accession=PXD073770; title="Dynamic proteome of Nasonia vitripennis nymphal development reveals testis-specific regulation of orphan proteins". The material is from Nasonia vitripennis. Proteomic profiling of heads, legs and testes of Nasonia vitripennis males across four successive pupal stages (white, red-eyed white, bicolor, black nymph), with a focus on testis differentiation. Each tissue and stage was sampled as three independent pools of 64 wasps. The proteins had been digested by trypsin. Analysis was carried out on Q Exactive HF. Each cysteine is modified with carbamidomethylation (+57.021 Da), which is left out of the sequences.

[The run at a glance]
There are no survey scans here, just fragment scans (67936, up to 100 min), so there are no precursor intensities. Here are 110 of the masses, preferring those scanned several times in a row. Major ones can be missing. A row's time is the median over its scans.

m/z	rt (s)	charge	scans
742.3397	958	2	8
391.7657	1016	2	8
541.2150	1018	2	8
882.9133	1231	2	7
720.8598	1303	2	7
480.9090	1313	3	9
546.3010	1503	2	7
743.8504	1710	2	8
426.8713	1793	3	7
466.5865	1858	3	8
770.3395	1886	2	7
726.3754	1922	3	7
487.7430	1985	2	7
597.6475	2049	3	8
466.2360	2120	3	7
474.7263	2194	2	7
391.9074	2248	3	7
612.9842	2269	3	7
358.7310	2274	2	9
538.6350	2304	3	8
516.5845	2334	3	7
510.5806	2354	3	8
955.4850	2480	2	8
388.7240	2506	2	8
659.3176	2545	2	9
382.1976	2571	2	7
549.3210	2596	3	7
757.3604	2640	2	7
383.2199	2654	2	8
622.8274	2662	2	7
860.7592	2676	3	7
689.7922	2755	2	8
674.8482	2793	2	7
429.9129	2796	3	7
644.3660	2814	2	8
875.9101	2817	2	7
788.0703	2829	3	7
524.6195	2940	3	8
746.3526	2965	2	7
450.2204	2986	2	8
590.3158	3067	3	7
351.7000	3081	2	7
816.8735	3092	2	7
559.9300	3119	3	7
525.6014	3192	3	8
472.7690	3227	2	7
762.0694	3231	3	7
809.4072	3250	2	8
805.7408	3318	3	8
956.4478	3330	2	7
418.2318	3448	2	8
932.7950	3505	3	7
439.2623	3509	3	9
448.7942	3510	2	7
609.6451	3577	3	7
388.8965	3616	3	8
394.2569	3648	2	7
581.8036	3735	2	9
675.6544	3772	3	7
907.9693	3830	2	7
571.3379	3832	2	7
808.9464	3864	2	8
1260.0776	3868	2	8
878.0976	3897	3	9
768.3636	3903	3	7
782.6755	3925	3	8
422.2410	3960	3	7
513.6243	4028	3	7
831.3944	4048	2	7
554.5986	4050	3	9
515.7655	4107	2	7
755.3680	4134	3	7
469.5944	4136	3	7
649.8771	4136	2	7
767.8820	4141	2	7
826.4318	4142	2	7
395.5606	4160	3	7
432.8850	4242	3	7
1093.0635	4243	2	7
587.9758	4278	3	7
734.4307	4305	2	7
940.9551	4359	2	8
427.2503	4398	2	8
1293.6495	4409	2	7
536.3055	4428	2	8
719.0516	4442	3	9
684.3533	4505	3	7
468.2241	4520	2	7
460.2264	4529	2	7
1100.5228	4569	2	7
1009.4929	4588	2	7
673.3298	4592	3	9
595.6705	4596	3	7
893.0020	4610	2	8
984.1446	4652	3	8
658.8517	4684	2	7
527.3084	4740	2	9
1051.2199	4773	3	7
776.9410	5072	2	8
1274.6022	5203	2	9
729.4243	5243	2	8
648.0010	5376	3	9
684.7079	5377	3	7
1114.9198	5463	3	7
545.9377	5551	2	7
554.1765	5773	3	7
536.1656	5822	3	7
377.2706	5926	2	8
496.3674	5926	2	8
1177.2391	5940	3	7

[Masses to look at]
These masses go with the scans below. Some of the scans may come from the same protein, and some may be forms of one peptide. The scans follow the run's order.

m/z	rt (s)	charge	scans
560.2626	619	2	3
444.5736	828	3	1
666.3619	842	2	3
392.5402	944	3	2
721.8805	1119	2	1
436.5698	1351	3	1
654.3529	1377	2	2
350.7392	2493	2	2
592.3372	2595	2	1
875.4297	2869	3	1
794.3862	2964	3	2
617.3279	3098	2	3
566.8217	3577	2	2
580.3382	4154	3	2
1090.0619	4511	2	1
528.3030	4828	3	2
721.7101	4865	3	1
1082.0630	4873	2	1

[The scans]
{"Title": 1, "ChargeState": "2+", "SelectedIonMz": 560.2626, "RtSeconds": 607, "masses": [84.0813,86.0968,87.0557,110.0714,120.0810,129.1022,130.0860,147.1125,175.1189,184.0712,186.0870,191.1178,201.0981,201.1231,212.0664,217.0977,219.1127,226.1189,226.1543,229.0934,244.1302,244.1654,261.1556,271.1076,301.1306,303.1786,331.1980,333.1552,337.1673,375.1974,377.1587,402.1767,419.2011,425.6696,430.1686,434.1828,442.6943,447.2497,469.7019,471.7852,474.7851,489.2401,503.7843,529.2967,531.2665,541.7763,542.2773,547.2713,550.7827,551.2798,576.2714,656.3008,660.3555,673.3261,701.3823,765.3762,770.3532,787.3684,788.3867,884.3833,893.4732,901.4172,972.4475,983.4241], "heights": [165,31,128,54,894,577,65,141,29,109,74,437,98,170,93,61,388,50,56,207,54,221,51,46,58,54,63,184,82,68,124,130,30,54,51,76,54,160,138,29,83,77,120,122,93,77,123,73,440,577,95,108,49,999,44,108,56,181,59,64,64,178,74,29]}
Proposed sequence: FANNPSNNNK
Chance of being right: 99%
Competing matches: none
From: RRM domain-containing protein (A0A7M7QSE4)
Fragment ions: imm(K-NH3) 84.0813 | imm(N) 87.0557 | imm(F) 120.0810 | y1-H2O 129.1022 | y1-NH3 130.0860 | y1 147.1125 | int. AN 186.0870 | a2 191.1178 | int. NN-CO 201.0981 | b2 219.1127 | int. NN 229.0934 | y2-NH3 244.1302 | y2 261.1556 | b3 333.1552 | y6++ 337.1673 | y3 375.1974 | b4-NH3 430.1686 | y8-NH3++ 442.6943 | y4 489.2401 | y5 576.2714 | y6-NH3 656.3008 | y6 673.3261 | y7 787.3684 | y8-NH3 884.3833 | y8 901.4172 | y9 972.4475

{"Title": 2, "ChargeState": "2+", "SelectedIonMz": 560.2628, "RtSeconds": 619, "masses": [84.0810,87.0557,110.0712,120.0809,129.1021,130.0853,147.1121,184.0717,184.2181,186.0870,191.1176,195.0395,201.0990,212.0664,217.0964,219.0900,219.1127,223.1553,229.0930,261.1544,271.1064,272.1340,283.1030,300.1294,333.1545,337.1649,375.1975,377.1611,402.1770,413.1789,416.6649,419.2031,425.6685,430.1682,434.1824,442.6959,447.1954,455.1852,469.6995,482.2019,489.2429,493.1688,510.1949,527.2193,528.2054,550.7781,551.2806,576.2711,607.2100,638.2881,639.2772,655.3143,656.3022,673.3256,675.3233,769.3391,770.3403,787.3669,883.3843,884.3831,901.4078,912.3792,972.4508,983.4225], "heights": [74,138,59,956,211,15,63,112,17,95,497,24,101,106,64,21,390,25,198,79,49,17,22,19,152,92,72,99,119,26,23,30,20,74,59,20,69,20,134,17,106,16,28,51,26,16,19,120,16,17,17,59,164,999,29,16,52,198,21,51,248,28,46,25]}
Same precursor as scan 1 and at about the same time. The peaks in common include scan 1's y3, y4, y5, y6, y6++, y7, y8 and y9.
Proposed sequence: FANNPSNNNK
Chance of being right: 99%
Competing matches: none
From: RRM domain-containing protein (A0A7M7QSE4)
Fragment ions: imm(K-NH3) 84.0810 | imm(N) 87.0557 | imm(F) 120.0809 | y1-H2O 129.1021 | y1-NH3 130.0853 | y1 147.1121 | int. AN 186.0870 | a2 191.1176 | b2-H2O 201.0990 | b2 219.1127 | int. NN 229.0930 | y2 261.1544 | int. ANN 300.1294 | b3 333.1545 | y6++ 337.1649 | y3 375.1975 | int. NNPS 413.1789 | a4 419.2031 | b4-NH3 430.1682 | y8-NH3++ 442.6959 | b4 447.1954 | y4 489.2429 | b5-NH3 527.2193 | y5 576.2711 | y6-H2O 655.3143 | y6-NH3 656.3022 | y6 673.3256 | y7-NH3 770.3403 | y7 787.3669 | y8-NH3 884.3831 | y8 901.4078 | y9 972.4508

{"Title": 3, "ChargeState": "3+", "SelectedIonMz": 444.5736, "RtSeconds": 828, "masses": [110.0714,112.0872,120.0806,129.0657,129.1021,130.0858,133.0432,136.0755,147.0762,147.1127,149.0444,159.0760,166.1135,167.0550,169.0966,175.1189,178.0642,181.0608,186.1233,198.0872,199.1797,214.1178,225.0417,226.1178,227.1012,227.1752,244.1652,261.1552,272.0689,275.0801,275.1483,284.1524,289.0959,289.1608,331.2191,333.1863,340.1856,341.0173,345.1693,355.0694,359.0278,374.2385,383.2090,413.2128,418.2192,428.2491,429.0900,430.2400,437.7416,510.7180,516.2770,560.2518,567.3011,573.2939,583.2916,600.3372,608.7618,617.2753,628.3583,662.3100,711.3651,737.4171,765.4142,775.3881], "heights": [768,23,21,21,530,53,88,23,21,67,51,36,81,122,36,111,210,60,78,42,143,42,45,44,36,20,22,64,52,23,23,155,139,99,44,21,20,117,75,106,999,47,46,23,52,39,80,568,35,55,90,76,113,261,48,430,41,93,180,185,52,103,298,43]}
Proposed sequence: RFGGPIHHPTGR
Chance of being right: 99%
Competing matches: none
From: RRM domain-containing protein (A0A7M7QSE4)
Fragment ions: imm(H) 110.0714 | imm(R-NH3) 112.0872 | imm(F) 120.0806 | y1 175.1189 | y5-H2O++ 275.1483 | y5++ 284.1524 | y3 333.1863 | b7++ 383.2090 | y4-NH3 413.2128 | b4 418.2192 | y4 430.2400 | y5 567.3011 | b6 628.3583 | a7 737.4171 | b7 765.4142

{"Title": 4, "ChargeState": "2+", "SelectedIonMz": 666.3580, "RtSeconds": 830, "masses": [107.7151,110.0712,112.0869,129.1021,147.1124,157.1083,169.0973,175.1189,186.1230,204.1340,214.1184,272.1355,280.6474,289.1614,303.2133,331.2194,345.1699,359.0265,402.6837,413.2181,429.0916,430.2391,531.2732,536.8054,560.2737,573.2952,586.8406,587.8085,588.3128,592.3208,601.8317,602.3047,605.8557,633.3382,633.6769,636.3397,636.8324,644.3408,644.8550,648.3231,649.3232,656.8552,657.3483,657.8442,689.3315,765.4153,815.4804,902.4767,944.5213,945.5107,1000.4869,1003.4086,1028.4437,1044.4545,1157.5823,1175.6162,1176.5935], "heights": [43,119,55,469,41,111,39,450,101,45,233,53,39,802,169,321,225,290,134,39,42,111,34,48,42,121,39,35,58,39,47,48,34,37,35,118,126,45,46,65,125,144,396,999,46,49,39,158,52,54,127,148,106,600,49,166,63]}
The same neutral mass as scan 3, in a different charge state and at about the same time. Recurring here: that scan's b7, y1 and y4.
Proposed sequence: RFGGPIHHPTGR
Chance of being right: 90%
Competing matches: none
From: RRM domain-containing protein (A0A7M7QSE4)
Fragment ions: imm(H) 110.0712 | imm(R-NH3) 112.0869 | y1-H2O 157.1083 | y1 175.1189 | y4-NH3 413.2181 | y4 430.2391 | y11++ 588.3128 | p-H2O++ 657.3483 | p-NH3++ 657.8442 | b7 765.4153 | b8 902.4767 | b11 1157.5823 | y11 1175.6162

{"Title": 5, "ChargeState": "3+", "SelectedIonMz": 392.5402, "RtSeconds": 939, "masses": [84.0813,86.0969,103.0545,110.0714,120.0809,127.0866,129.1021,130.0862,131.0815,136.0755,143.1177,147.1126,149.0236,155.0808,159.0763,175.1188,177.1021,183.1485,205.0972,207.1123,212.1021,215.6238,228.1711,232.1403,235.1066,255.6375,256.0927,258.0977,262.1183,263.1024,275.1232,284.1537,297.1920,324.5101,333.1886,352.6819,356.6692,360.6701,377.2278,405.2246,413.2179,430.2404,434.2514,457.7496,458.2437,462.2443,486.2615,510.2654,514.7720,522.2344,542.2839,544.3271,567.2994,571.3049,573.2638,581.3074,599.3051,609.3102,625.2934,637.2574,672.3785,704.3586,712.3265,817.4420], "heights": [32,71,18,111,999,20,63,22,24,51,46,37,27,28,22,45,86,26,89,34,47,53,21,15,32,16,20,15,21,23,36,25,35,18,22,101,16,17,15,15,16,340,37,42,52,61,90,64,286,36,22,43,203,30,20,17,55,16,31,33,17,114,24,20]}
Against scan 3, the neutral mass is about 156.10 Da lighter. Recurring here: that scan's y1, y3, y4, y5 and y5++. Moved by the same mass: scan 3's b4 to 262.1183 (b3 here), b7 to 609.3102 (b6 here).
Proposed sequence: FGGPIHHPTGR
Chance of being right: 99%
Competing matches: none
From: RRM domain-containing protein (A0A7M7QSE4)
Fragment ions: imm(L/I) 86.0969 | imm(H) 110.0714 | imm(F) 120.0809 | int. GP-CO 127.0866 | int. TG-CO 131.0815 | int. GP 155.0808 | int. TG 159.0763 | y1 175.1188 | a2 177.1021 | b2 205.0972 | y4-NH3++ 207.1123 | int. GGP 212.1021 | y4++ 215.6238 | y2 232.1403 | b3 262.1183 | int. HH 275.1232 | y5++ 284.1537 | y9+++ 324.5101 | y3 333.1886 | y6++ 352.6819 | int. GPIH 405.2246 | y4-NH3 413.2179 | y4 430.2404 | y8++ 457.7496 | y9++ 486.2615 | y10++ 514.7720 | y5 567.2994 | b6 609.3102 | y6 704.3586 | y7 817.4420

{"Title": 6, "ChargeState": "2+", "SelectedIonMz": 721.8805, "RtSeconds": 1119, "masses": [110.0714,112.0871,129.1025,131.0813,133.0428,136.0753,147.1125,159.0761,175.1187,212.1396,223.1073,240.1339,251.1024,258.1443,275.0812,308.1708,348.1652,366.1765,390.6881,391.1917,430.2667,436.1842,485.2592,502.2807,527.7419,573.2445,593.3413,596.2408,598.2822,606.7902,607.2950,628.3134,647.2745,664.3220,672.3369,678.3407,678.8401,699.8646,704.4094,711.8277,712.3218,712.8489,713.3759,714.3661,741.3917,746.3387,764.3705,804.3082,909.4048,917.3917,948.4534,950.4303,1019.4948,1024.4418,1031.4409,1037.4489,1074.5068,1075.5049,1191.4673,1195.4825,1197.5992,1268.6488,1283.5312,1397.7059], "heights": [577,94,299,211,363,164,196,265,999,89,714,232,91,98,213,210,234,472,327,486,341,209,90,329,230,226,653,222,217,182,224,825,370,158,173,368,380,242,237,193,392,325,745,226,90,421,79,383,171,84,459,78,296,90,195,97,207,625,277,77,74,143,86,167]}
Proposed sequence: unassigned

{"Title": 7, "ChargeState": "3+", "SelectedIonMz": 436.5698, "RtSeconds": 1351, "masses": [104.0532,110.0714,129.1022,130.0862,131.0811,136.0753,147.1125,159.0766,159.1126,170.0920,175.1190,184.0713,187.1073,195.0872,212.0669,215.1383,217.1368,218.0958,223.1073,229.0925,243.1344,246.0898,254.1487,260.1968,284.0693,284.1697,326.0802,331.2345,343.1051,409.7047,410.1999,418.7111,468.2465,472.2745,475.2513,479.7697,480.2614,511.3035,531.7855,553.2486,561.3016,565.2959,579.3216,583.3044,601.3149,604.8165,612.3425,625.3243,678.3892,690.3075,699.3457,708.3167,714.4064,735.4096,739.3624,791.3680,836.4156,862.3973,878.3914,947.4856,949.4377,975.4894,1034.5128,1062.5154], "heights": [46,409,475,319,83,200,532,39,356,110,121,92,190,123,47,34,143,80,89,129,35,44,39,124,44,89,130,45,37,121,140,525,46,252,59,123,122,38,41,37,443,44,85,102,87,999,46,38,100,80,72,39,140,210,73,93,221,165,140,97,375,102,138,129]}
Proposed sequence: VSYARPSSEAIK
Chance of being right: 99%
Competing matches: none
From: RRM domain-containing protein (A0A7M7QSE4)
Fragment ions: y1-H2O 129.1022 | y1-NH3 130.0862 | imm(Y) 136.0753 | y1 147.1125 | a2 159.1126 | b2 187.1073 | y2 260.1968 | y3 331.2345 | y9++ 479.7697 | y10++ 561.3016 | y11++ 604.8165

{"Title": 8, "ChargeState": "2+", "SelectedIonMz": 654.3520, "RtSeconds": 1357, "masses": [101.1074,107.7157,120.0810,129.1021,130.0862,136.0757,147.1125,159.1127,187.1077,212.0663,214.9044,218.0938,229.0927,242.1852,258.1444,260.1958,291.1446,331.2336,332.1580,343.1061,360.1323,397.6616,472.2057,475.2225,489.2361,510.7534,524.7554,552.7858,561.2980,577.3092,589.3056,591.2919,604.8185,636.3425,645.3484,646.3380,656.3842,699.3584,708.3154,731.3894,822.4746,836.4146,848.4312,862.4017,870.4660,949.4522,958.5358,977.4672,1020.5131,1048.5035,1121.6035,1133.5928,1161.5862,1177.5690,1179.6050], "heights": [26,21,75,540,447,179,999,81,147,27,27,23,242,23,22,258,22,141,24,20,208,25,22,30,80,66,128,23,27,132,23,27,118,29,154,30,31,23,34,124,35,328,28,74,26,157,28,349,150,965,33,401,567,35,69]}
The same neutral mass as scan 7, at another charge and at about the same time. Recurring here: that scan's b2, y1, y2, y3, y10++ and y11++.
Proposed sequence: VSYARPSSEAIK
Chance of being right: 99%
Competing matches: none
From: RRM domain-containing protein (A0A7M7QSE4)
Fragment ions: imm(K) 101.1074 | y1-H2O 129.1021 | y1-NH3 130.0862 | imm(Y) 136.0757 | y1 147.1125 | a2 159.1127 | b2 187.1077 | y2-H2O 242.1852 | y2 260.1958 | y3 331.2336 | b3-H2O 332.1580 | int. PSSEA 472.2057 | b9++ 489.2361 | b10++ 524.7554 | y10-NH3++ 552.7858 | y10++ 561.2980 | b5 577.3092 | y11++ 604.8185 | p-H2O++ 645.3484 | y7 731.3894 | b8 848.4312 | y8-NH3 870.4660 | y9 958.5358 | b9 977.4672 | a10 1020.5131 | b10 1048.5035 | y10 1121.6035 | a11 1133.5928 | b11 1161.5862

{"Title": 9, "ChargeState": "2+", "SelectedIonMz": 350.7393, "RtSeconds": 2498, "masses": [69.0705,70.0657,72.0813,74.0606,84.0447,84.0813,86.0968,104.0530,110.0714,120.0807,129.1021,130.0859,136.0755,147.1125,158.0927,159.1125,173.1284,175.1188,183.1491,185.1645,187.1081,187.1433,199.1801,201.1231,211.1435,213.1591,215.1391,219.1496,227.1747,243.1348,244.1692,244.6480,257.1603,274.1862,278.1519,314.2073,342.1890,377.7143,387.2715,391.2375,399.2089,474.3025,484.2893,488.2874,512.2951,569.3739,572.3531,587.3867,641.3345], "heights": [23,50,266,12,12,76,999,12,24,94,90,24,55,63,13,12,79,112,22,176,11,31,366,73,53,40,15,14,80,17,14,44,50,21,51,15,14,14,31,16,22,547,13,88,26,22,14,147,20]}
Proposed sequence: LLKAGAK
Chance of being right: 35%
Competing matches: LIKAGAK, 30%
From: Uncharacterized protein (A0A7M7R1R5), if the peptide is right
Fragment ions under the best match: imm(K-NH3) 84.0813 | imm(L/I) 86.0968 | y1-H2O 129.1021 | y1-NH3 130.0859 | y1 147.1125 | a2 199.1801 | y2-NH3 201.1231 | b2 227.1747 | y3-H2O 257.1603 | y5 474.3025 | y6 587.3867

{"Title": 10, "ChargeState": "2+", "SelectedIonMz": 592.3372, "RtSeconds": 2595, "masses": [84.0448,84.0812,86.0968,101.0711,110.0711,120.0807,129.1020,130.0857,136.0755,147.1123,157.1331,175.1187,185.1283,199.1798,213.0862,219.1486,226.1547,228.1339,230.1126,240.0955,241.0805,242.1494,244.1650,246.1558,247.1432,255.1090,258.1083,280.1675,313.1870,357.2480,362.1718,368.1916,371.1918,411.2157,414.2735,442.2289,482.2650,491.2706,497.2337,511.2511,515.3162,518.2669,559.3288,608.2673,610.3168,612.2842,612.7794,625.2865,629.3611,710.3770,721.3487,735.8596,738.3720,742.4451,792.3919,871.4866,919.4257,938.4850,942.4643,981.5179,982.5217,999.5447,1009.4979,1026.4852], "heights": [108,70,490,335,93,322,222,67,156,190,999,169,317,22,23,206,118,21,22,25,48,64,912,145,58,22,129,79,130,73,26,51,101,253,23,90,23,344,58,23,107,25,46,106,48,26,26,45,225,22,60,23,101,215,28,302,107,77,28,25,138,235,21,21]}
Proposed sequence: AIQELNGTIPK
Chance of being right: 99%
Competing matches: none
From: RRM domain-containing protein (A0A7M7QSE4)
Fragment ions: imm(E-H2O) 84.0448 | imm(K-NH3) 84.0812 | imm(L/I) 86.0968 | imm(Q) 101.0711 | y1-H2O 129.1020 | y1-NH3 130.0857 | y1 147.1123 | a2 157.1331 | b2 185.1283 | y2-H2O 226.1547 | int. LN 228.1339 | int. QE-CO 230.1126 | int. QE-H2O 240.0955 | int. IQ 242.1494 | y2 244.1650 | int. QE 258.1083 | b3 313.1870 | y3 357.2480 | int. IQE 371.1918 | b4 442.2289 | y9-H2O++ 491.2706 | y5 515.3162 | y6 629.3611 | y7 742.4451 | y8 871.4866 | y9-NH3 982.5217 | y9 999.5447

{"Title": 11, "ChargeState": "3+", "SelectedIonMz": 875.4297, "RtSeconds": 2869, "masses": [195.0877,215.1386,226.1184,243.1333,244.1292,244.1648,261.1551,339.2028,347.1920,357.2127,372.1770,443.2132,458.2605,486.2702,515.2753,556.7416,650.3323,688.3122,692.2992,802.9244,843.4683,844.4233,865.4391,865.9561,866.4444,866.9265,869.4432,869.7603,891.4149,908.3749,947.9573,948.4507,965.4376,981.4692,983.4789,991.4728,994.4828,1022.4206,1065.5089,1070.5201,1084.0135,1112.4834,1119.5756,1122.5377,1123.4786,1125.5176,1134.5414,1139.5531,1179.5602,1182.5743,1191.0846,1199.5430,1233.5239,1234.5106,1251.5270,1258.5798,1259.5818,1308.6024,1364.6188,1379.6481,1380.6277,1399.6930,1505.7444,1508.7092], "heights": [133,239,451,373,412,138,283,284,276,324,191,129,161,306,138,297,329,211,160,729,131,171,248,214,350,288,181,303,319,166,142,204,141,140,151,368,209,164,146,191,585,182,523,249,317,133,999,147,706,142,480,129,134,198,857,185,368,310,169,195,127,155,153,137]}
Proposed sequence: DKLTGQSLGYGFVNYHRPEDAEK
Chance of being right: 99%
Competing matches: none
From: RRM domain-containing protein (A0A7M7QSE4)
Fragment ions: b2-H2O 226.1184 | b2 244.1292 | b3-H2O 339.2028 | y3 347.1920 | b3 357.2127 | b4 458.2605 | y6 688.3122 | y7 844.4233 | p-NH3+++ 869.7603 | y15++ 891.4149 | y16++ 947.9573 | y16++ isotope 948.4507 | y8 981.4692 | y17++ 991.4728 | y19++ 1084.0135 | y20++ 1134.5414 | b20++ 1139.5531 | y21-NH3++ 1182.5743 | y21++ 1191.0846 | y10 1258.5798
Probable second peptide in the scan: LEEAEGGAESQFEINK, 2+, precursor 875.91. Ions: b2 243.1333 | y2 261.1551 | b3 372.1770 | b4 443.2132 | y7 865.4391 | y8 994.4828 | y10 1122.5377 | y11 1179.5602 | y12 1308.6024 | y13 1379.6481

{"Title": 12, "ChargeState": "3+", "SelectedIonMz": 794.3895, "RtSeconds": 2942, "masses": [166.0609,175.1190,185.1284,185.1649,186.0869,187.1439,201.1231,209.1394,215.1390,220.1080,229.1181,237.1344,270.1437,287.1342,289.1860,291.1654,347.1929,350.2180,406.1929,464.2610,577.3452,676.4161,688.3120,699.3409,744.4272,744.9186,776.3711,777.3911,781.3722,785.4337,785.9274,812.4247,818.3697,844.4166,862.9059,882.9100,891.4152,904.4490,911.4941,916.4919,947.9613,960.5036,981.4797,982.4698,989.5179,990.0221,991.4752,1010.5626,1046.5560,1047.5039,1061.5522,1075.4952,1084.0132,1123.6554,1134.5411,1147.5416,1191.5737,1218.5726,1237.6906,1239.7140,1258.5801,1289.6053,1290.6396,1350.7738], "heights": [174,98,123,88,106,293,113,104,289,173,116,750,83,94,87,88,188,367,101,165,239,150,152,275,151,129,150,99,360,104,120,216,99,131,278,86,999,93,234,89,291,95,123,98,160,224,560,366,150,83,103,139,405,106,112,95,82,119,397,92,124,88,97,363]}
Relative to scan 11, this peptide measures about 243.12 Da lighter. Recurring here: scan 11's y7, y8, y10, y15++, y16++, y17++, y19++ and y20++. Shifted by that mass: that scan's b4 to 215.1390 (b2 here).
Proposed sequence: LTGQSLGYGFVNYHRPEDAEK
Chance of being right: 99%
Competing matches: none
From: RRM domain-containing protein (A0A7M7QSE4)
Fragment ions: a2 187.1439 | b2 215.1390 | int. TGQ 287.1342 | y3 347.1929 | y6 688.3120 | y13++ 781.3722 | y7 844.4166 | y14++ 862.9059 | y15-NH3++ 882.9100 | y15++ 891.4152 | y16++ 947.9613 | y8 981.4797 | y17-H2O++ 982.4698 | y17++ 991.4752 | y19-NH3++ 1075.4952 | y19++ 1084.0132 | y20++ 1134.5411 | y10 1258.5801

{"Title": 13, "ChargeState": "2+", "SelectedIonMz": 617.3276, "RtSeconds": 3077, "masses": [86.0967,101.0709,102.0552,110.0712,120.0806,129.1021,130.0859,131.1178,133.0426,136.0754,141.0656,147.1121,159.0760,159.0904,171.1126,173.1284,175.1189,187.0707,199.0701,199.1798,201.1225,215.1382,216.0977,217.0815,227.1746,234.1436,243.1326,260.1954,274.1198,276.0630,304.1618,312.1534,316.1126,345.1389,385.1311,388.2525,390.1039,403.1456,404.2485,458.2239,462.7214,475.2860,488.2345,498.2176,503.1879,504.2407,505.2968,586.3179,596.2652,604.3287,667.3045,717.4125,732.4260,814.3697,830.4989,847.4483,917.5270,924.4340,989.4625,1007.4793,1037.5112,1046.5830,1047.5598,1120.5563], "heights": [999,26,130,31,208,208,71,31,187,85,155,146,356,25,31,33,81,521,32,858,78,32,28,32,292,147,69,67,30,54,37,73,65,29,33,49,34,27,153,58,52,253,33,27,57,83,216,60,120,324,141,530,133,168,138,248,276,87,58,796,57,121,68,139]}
Proposed sequence: ILCDNITGLSK
Chance of being right: 99%
Competing matches: none
From: a variant or close relative of RRM domain-containing protein (A0A7M7QSE4)
Fragment ions: imm(L/I) 86.0967 | y1-H2O 129.1021 | y1-NH3 130.0859 | imm(C(cam)) 133.0426 | int. TG-H2O 141.0656 | y1 147.1121 | int. TG 159.0760 | int. GL 171.1126 | int. LS-CO 173.1284 | a2 199.1798 | int. LS 201.1225 | int. IT 215.1382 | b2 227.1746 | y2 234.1436 | int. LC 274.1198 | int. CD 276.0630 | int. CDN 390.1039 | y4 404.2485 | int. LCDN 503.1879 | y9++ 504.2407 | y5 505.2968 | y7 732.4260 | y8 847.4483 | y9-H2O 989.4625 | y9 1007.4793 | y10 1120.5563
Probable second peptide in the scan: GEESLLESQIK, 2+, precursor 616.82. Ions: b2 187.0707 | y2 260.1954 | b3 316.1126 | y3 388.2525 | b4 403.1456 | y4 475.2860 | y5 604.3287 | y6 717.4125 | y7 830.4989 | y8 917.5270

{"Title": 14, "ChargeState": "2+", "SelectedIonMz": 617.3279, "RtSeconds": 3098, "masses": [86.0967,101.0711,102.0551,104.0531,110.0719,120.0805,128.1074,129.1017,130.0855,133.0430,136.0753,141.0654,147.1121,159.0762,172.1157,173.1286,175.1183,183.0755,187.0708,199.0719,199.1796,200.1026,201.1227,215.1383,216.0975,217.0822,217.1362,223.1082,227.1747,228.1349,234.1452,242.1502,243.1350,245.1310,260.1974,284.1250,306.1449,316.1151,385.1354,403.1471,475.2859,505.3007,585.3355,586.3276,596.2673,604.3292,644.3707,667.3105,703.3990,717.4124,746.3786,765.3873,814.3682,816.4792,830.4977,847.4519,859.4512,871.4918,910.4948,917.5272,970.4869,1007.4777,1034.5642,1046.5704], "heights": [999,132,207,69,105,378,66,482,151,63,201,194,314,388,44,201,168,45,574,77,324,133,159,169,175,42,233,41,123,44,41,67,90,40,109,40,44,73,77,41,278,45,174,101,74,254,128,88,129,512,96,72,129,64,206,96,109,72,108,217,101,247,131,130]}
Proposed sequence: GEESLLESQIK isolated at M+1
Chance of being right: 90%
Competing matches: ILCDNITGLSK, 5%
From: T-complex protein 1 subunit theta (100116313, A0A7M7J578)
Fragment ions under the best match: imm(L/I) 86.0967 | imm(Q) 101.0711 | imm(E) 102.0551 | y1-H2O 129.1017 | y1-NH3 130.0855 | y1 147.1121 | a2 159.0762 | int. SL-CO 173.1286 | b2 187.0708 | int. ES-H2O 199.0719 | int. LL-CO 199.1796 | int. SL 201.1227 | int. LE-CO 215.1383 | int. SQ 216.0975 | int. ES 217.0822 | int. LL 227.1747 | int. QI 242.1502 | int. LE 243.1350 | y2 260.1974 | b3 316.1151 | b4-H2O 385.1354 | b4 403.1471 | y4 475.2859 | y5 604.3292 | y6 717.4124 | y7 830.4977 | y8 917.5272 | y9 1046.5704

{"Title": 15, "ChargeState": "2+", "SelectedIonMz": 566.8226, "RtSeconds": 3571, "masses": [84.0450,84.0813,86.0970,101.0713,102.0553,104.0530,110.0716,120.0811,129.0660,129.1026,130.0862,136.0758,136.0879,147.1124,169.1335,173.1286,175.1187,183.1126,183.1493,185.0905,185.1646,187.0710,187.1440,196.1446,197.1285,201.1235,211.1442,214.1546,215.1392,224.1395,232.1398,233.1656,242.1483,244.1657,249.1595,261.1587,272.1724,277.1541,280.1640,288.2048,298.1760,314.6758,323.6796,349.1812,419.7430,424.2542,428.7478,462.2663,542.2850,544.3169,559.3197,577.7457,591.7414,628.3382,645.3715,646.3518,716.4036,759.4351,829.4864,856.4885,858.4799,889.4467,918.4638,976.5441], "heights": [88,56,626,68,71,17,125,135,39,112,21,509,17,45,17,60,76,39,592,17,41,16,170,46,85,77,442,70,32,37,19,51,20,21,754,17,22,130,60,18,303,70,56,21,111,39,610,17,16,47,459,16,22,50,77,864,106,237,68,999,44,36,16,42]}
Proposed sequence: YIPLSPLSSR
Chance of being right: 99%
Competing matches: none
From: a variant or close relative of RRM domain-containing protein (A0A7M7QSE4)
Fragment ions: imm(L/I) 86.0970 | imm(Y) 136.0758 | int. LS-CO 173.1286 | y1 175.1187 | int. LS-H2O 183.1126 | int. IP-CO 183.1493 | int. SP 185.0905 | int. LS 201.1235 | int. IP 211.1442 | a2 249.1595 | b2 277.1541 | y5++ 280.1640 | int. PLS 298.1760 | y6-H2O++ 314.6758 | y6++ 323.6796 | y3 349.1812 | y8-H2O++ 419.7430 | y8++ 428.7478 | y4 462.2663 | y5 559.3197 | y6-H2O 628.3382 | y6 646.3518 | y7 759.4351 | y8 856.4885

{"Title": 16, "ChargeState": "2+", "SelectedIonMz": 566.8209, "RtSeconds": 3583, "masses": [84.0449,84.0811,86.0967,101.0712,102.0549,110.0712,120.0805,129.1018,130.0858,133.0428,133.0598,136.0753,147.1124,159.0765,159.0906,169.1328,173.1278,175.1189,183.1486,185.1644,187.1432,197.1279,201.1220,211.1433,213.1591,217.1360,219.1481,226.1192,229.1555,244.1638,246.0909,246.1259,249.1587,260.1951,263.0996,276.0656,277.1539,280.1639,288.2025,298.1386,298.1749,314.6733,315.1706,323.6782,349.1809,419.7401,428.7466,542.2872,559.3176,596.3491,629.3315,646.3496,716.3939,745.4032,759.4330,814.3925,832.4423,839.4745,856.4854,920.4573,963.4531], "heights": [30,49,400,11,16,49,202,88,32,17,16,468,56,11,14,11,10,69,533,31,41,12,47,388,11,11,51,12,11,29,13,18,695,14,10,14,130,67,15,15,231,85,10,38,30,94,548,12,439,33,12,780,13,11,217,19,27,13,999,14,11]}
The same precursor as scan 15 and at about the same time. Shared peaks include scan 15's y3, y5, y5++, y6, y6++, y7, y8 and y8++.
Proposed sequence: YIPLSPLSSR
Chance of being right: 99%
Competing matches: none
From: a variant or close relative of RRM domain-containing protein (A0A7M7QSE4)
Fragment ions: imm(L/I) 86.0967 | imm(Y) 136.0753 | int. LS-CO 173.1278 | y1 175.1189 | int. IP-CO 183.1486 | int. LS 201.1220 | int. IP 211.1433 | a2 249.1587 | b2 277.1539 | y5++ 280.1639 | int. PLS 298.1749 | y6-H2O++ 314.6733 | y6++ 323.6782 | y3 349.1809 | y8-H2O++ 419.7401 | y8++ 428.7466 | y5-NH3 542.2872 | y5 559.3176 | y6 646.3496 | y7 759.4330 | y8 856.4854

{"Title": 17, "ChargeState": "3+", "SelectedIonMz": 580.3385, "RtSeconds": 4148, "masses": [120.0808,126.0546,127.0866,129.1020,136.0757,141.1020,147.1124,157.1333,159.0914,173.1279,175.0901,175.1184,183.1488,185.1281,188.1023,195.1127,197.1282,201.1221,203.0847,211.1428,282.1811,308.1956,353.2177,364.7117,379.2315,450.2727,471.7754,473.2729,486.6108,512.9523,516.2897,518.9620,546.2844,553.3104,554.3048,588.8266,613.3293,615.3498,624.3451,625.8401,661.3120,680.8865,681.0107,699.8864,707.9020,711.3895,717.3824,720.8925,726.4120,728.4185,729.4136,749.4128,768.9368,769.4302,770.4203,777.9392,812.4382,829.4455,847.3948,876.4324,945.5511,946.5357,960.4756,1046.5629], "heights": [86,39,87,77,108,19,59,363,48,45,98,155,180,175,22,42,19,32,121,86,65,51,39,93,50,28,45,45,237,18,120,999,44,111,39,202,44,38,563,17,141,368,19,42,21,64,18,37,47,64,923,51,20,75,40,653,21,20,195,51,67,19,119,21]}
Proposed sequence: AIPPLAAYLTPQATRR
Chance of being right: 99%
Competing matches: none
From: RRM domain-containing protein (A0A7M7QSE4)
Fragment ions: imm(Y) 136.0757 | a2 157.1333 | y1 175.1184 | int. IP-CO 183.1488 | b2 185.1281 | int. PP 195.1127 | int. IP 211.1428 | b3 282.1811 | int. IPP 308.1956 | int. PLAA 353.2177 | y6++ 364.7117 | b4 379.2315 | int. PPLAA 450.2727 | y8++ 471.7754 | y13+++ 486.6108 | y14+++ 518.9620 | y9++ 553.3104 | int. PQATR 554.3048 | y10++ 588.8266 | int. PPLAAY 613.3293 | y11++ 624.3451 | y12++ 680.8865 | y6-NH3 711.3895 | y6 728.4185 | y13++ 729.4136 | y14-H2O++ 768.9368 | y14-NH3++ 769.4302 | y14++ 777.9392 | y7-NH3 812.4382

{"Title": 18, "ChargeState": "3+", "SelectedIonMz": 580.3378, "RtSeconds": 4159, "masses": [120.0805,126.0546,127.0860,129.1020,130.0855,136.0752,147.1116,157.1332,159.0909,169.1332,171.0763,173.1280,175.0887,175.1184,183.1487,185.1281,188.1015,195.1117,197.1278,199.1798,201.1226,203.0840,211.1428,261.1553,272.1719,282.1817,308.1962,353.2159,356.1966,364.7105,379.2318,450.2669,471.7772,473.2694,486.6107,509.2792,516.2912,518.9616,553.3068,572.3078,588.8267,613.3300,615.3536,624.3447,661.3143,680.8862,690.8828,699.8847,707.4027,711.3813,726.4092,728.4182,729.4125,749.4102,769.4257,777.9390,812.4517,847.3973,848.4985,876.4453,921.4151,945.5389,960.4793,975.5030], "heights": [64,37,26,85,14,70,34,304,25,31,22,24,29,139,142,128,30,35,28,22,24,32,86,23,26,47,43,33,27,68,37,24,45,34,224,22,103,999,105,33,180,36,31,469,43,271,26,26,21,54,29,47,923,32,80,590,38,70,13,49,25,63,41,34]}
The same precursor as scan 17 and at about the same time. Shared peaks include scan 17's y9++, y10++, y11++, y12++, y13++, y13+++, y14++ and y14+++.
Proposed sequence: AIPPLAAYLTPQATRR
Chance of being right: 99%
Competing matches: none
From: RRM domain-containing protein (A0A7M7QSE4)
Fragment ions: imm(Y) 136.0752 | a2 157.1332 | y1 175.1184 | int. IP-CO 183.1487 | b2 185.1281 | int. PP 195.1117 | int. IP 211.1428 | b3 282.1817 | int. IPP 308.1962 | int. PLAA 353.2159 | y6-NH3++ 356.1966 | y6++ 364.7105 | b4 379.2318 | int. PPLAA 450.2669 | y8++ 471.7772 | y13+++ 486.6107 | y14+++ 518.9616 | y9++ 553.3068 | y10++ 588.8267 | int. PPLAAY 613.3300 | y11++ 624.3447 | y12++ 680.8862 | y6-NH3 711.3813 | y6 728.4182 | y13++ 729.4125 | y14-NH3++ 769.4257 | y14++ 777.9390

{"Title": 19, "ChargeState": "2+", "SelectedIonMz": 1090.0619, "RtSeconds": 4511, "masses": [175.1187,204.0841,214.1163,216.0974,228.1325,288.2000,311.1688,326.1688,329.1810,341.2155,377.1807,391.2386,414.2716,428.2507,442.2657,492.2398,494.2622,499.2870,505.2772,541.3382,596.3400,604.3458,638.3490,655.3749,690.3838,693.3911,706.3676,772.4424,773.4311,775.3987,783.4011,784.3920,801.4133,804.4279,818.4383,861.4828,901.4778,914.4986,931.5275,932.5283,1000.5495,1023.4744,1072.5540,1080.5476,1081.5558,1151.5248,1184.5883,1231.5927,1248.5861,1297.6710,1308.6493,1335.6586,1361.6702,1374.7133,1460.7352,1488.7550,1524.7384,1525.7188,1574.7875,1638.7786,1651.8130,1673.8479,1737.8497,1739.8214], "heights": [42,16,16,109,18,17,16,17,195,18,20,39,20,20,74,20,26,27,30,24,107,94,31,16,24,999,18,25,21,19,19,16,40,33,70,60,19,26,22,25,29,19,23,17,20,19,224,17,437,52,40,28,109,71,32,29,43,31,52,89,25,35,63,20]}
Proposed sequence: TNLIVNYLPQTM[+15.9949]TQEEIR
Chance of being right: 99%
Competing matches: none
From: RRM domain-containing protein (A0A7M7QSE4)
Fragment ions: y1 175.1187 | b2 216.0974 | y2 288.2000 | b3-H2O 311.1688 | b3 329.1810 | int. NLI 341.2155 | int. VNY 377.1807 | a4 414.2716 | b4 442.2657 | b5 541.3382 | b6-NH3 638.3490 | b6 655.3749 | y6 775.3987 | b7-NH3 801.4133 | b7 818.4383 | b8-NH3 914.4986 | b8 931.5275 | b8 isotope 932.5283 | y8 1023.4744 | y9 1151.5248 | y10-CH4SO 1184.5883 | y10 1248.5861 | y11-CH4SO 1297.6710 | y11 1361.6702 | y12-CH4SO 1460.7352 | y12 1524.7384 | y13-CH4SO 1574.7875 | y13 1638.7786 | y14-CH4SO 1673.8479 | y14 1737.8497

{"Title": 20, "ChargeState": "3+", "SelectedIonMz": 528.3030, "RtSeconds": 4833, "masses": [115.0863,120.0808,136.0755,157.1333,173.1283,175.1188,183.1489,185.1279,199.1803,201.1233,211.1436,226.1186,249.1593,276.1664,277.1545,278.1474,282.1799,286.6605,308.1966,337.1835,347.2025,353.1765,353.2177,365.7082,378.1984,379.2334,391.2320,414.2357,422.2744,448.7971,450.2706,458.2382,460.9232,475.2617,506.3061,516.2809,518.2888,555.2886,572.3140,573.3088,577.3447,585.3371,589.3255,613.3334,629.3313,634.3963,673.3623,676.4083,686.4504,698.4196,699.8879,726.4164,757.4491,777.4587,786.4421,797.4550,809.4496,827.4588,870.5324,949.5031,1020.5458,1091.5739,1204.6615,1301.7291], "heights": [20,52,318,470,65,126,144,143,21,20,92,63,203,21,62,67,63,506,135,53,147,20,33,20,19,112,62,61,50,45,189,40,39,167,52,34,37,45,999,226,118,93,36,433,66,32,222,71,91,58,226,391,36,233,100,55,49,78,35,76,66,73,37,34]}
Compared with scan 18, this peptide measures about 156.10 Da lighter. Recurring here: scan 18's b2, b3, b4 and y1. Shifted by that mass, divided by the ion's charge: that scan's y6 to 572.3140 (y5 here), y6++ to 286.6605 (y5++ here), y14++ to 699.8879 (y13++ here).
Proposed sequence: AIPPLAAYLTPQATR
Chance of being right: 99%
Competing matches: none
From: RRM domain-containing protein (A0A7M7QSE4)
Fragment ions: imm(Y) 136.0755 | a2 157.1333 | y1 175.1188 | int. IP-CO 183.1489 | b2 185.1279 | int. IP 211.1436 | int. PQ 226.1186 | y2 276.1664 | y5-NH3++ 278.1474 | b3 282.1799 | y5++ 286.6605 | int. IPP 308.1966 | y6++ 337.1835 | y3 347.2025 | int. PLAA 353.2177 | b4 379.2334 | int. PPLAA 450.2706 | y4-NH3 458.2382 | y4 475.2617 | int. PLAAY 516.2809 | y5-NH3 555.2886 | y5 572.3140 | int. PPLAAY 613.3334 | b7 634.3963 | y6 673.3623 | y13++ 699.8879 | y7 786.4421 | b8 797.4550 | y8 949.5031 | y9 1020.5458 | y10 1091.5739 | y11 1204.6615 | y12 1301.7291
Probable second peptide in the scan: YLTVAAIFR, 2+, precursor 527.31. Ions: b2 277.1545 | b3 378.1984 | y4 506.3061 | y5 577.3447 | y6 676.4083 | y7 777.4587

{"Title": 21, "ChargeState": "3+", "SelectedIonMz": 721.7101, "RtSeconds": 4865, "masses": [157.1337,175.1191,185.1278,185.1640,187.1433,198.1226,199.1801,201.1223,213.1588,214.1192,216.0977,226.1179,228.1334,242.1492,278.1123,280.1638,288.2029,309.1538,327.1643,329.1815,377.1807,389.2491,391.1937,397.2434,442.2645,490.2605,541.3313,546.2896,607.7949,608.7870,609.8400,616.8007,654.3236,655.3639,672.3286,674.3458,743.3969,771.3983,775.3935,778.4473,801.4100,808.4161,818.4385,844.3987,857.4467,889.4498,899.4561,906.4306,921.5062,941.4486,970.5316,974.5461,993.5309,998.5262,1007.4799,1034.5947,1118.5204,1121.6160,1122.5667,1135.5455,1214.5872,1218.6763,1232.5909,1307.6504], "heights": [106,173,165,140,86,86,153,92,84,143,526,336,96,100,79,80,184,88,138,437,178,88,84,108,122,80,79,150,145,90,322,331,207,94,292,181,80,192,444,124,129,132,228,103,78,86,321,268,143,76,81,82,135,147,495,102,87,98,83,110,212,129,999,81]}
Compared with scan 19, this peptide measures about 16.00 Da lighter. The peaks in common include scan 19's b2, b3, b4, b5, b7, y1, y2 and y6. Moved by the same mass: that scan's y8 to 1007.4799, y9 to 1135.5455, y10 to 1232.5909.
Proposed sequence: TNLIVNYLPQTMTQEEIR
Chance of being right: 99%
Competing matches: none
From: RRM domain-containing protein (A0A7M7QSE4)
Fragment ions: y1 175.1191 | int. IV-CO 185.1640 | int. PQ-CO 198.1226 | int. IV 213.1588 | int. VN 214.1192 | b2 216.0977 | int. PQ 226.1179 | int. NL 228.1334 | int. NY 278.1123 | y2 288.2029 | int. PQT-H2O 309.1538 | int. PQT 327.1643 | b3 329.1815 | int. VNY 377.1807 | b4 442.2645 | b5 541.3313 | y4 546.2896 | y10-H2O++ 607.7949 | y10++ 616.8007 | y5 674.3458 | y6 775.3935 | b7-NH3 801.4100 | b7 818.4385 | y7 906.4306 | y8 1007.4799 | y9-NH3 1118.5204 | y9 1135.5455 | y10-H2O 1214.5872 | y10 1232.5909

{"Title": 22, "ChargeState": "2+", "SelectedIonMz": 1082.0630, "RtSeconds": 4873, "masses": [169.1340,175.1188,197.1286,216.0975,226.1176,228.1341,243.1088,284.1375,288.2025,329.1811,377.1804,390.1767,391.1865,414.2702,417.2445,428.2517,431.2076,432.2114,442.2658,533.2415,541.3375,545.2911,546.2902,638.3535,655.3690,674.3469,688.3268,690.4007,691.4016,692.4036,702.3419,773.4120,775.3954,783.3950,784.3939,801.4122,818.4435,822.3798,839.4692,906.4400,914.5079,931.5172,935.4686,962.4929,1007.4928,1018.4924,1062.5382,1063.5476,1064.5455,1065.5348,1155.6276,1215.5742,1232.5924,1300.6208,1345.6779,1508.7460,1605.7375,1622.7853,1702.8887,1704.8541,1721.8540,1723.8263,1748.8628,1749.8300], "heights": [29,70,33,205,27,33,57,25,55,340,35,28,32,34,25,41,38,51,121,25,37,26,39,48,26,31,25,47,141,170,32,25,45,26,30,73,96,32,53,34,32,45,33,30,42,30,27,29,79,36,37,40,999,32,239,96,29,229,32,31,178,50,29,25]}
The same neutral mass as scan 21, in a different charge state and at about the same time. Recurring here: scan 21's y1, y2, y4, y5, y6, y7, y8 and y10.
Proposed sequence: TNLIVNYLPQTMTQEEIR
Chance of being right: 99%
Competing matches: none
From: RRM domain-containing protein (A0A7M7QSE4)
Fragment ions: y1 175.1188 | b2 216.0975 | int. PQ 226.1176 | int. NL 228.1341 | y2 288.2025 | b3 329.1811 | int. VNY 377.1804 | a4 414.2702 | y3 417.2445 | b4 442.2658 | b5 541.3375 | y4 546.2902 | b6-NH3 638.3535 | b6 655.3690 | y5 674.3469 | y6 775.3954 | b7-NH3 801.4122 | b7 818.4435 | y7 906.4400 | b8-NH3 914.5079 | b8 931.5172 | y8 1007.4928 | y10-NH3 1215.5742 | y10 1232.5924 | y11 1345.6779 | y12 1508.7460 | y13-NH3 1605.7375 | y13 1622.7853 | y14 1721.8540

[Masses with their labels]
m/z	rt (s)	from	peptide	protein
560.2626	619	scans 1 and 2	FANNPSNNNK	RRM domain-containing protein (A0A7M7QSE4)
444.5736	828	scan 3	RFGGPIHHPTGR	RRM domain-containing protein (A0A7M7QSE4)
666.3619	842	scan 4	RFGGPIHHPTGR	RRM domain-containing protein (A0A7M7QSE4)
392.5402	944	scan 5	FGGPIHHPTGR	RRM domain-containing protein (A0A7M7QSE4)
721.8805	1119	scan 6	unassigned	-
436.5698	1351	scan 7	VSYARPSSEAIK	RRM domain-containing protein (A0A7M7QSE4)
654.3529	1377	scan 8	VSYARPSSEAIK	RRM domain-containing protein (A0A7M7QSE4)
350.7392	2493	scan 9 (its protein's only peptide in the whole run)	LLKAGAK (only a guess)	Uncharacterized protein (A0A7M7R1R5), if the peptide is right (rests on one peptide)
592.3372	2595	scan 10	AIQELNGTIPK	RRM domain-containing protein (A0A7M7QSE4)
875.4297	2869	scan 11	DKLTGQSLGYGFVNYHRPEDAEK	RRM domain-containing protein (A0A7M7QSE4)
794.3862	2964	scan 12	LTGQSLGYGFVNYHRPEDAEK	RRM domain-containing protein (A0A7M7QSE4)
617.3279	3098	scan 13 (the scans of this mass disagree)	ILCDNITGLSK	a variant or close relative of RRM domain-containing protein (A0A7M7QSE4)
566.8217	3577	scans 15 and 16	YIPLSPLSSR	a variant or close relative of RRM domain-containing protein (A0A7M7QSE4)
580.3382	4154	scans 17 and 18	AIPPLAAYLTPQATRR	RRM domain-containing protein (A0A7M7QSE4)
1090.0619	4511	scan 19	TNLIVNYLPQTM[+15.9949]TQEEIR	RRM domain-containing protein (A0A7M7QSE4)
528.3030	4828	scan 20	AIPPLAAYLTPQATR	RRM domain-containing protein (A0A7M7QSE4)
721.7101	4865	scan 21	TNLIVNYLPQTMTQEEIR	RRM domain-containing protein (A0A7M7QSE4)
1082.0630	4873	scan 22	TNLIVNYLPQTMTQEEIR	RRM domain-containing protein (A0A7M7QSE4)

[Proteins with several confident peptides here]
- Scans 1, 2, 3, 4, 5, 7, 8, 10, 11, 12, 13, 15, 16, 17, 18, 19, 20, 21 and 22: 12 peptides of RRM domain-containing protein (A0A7M7QSE4) or of its close relatives.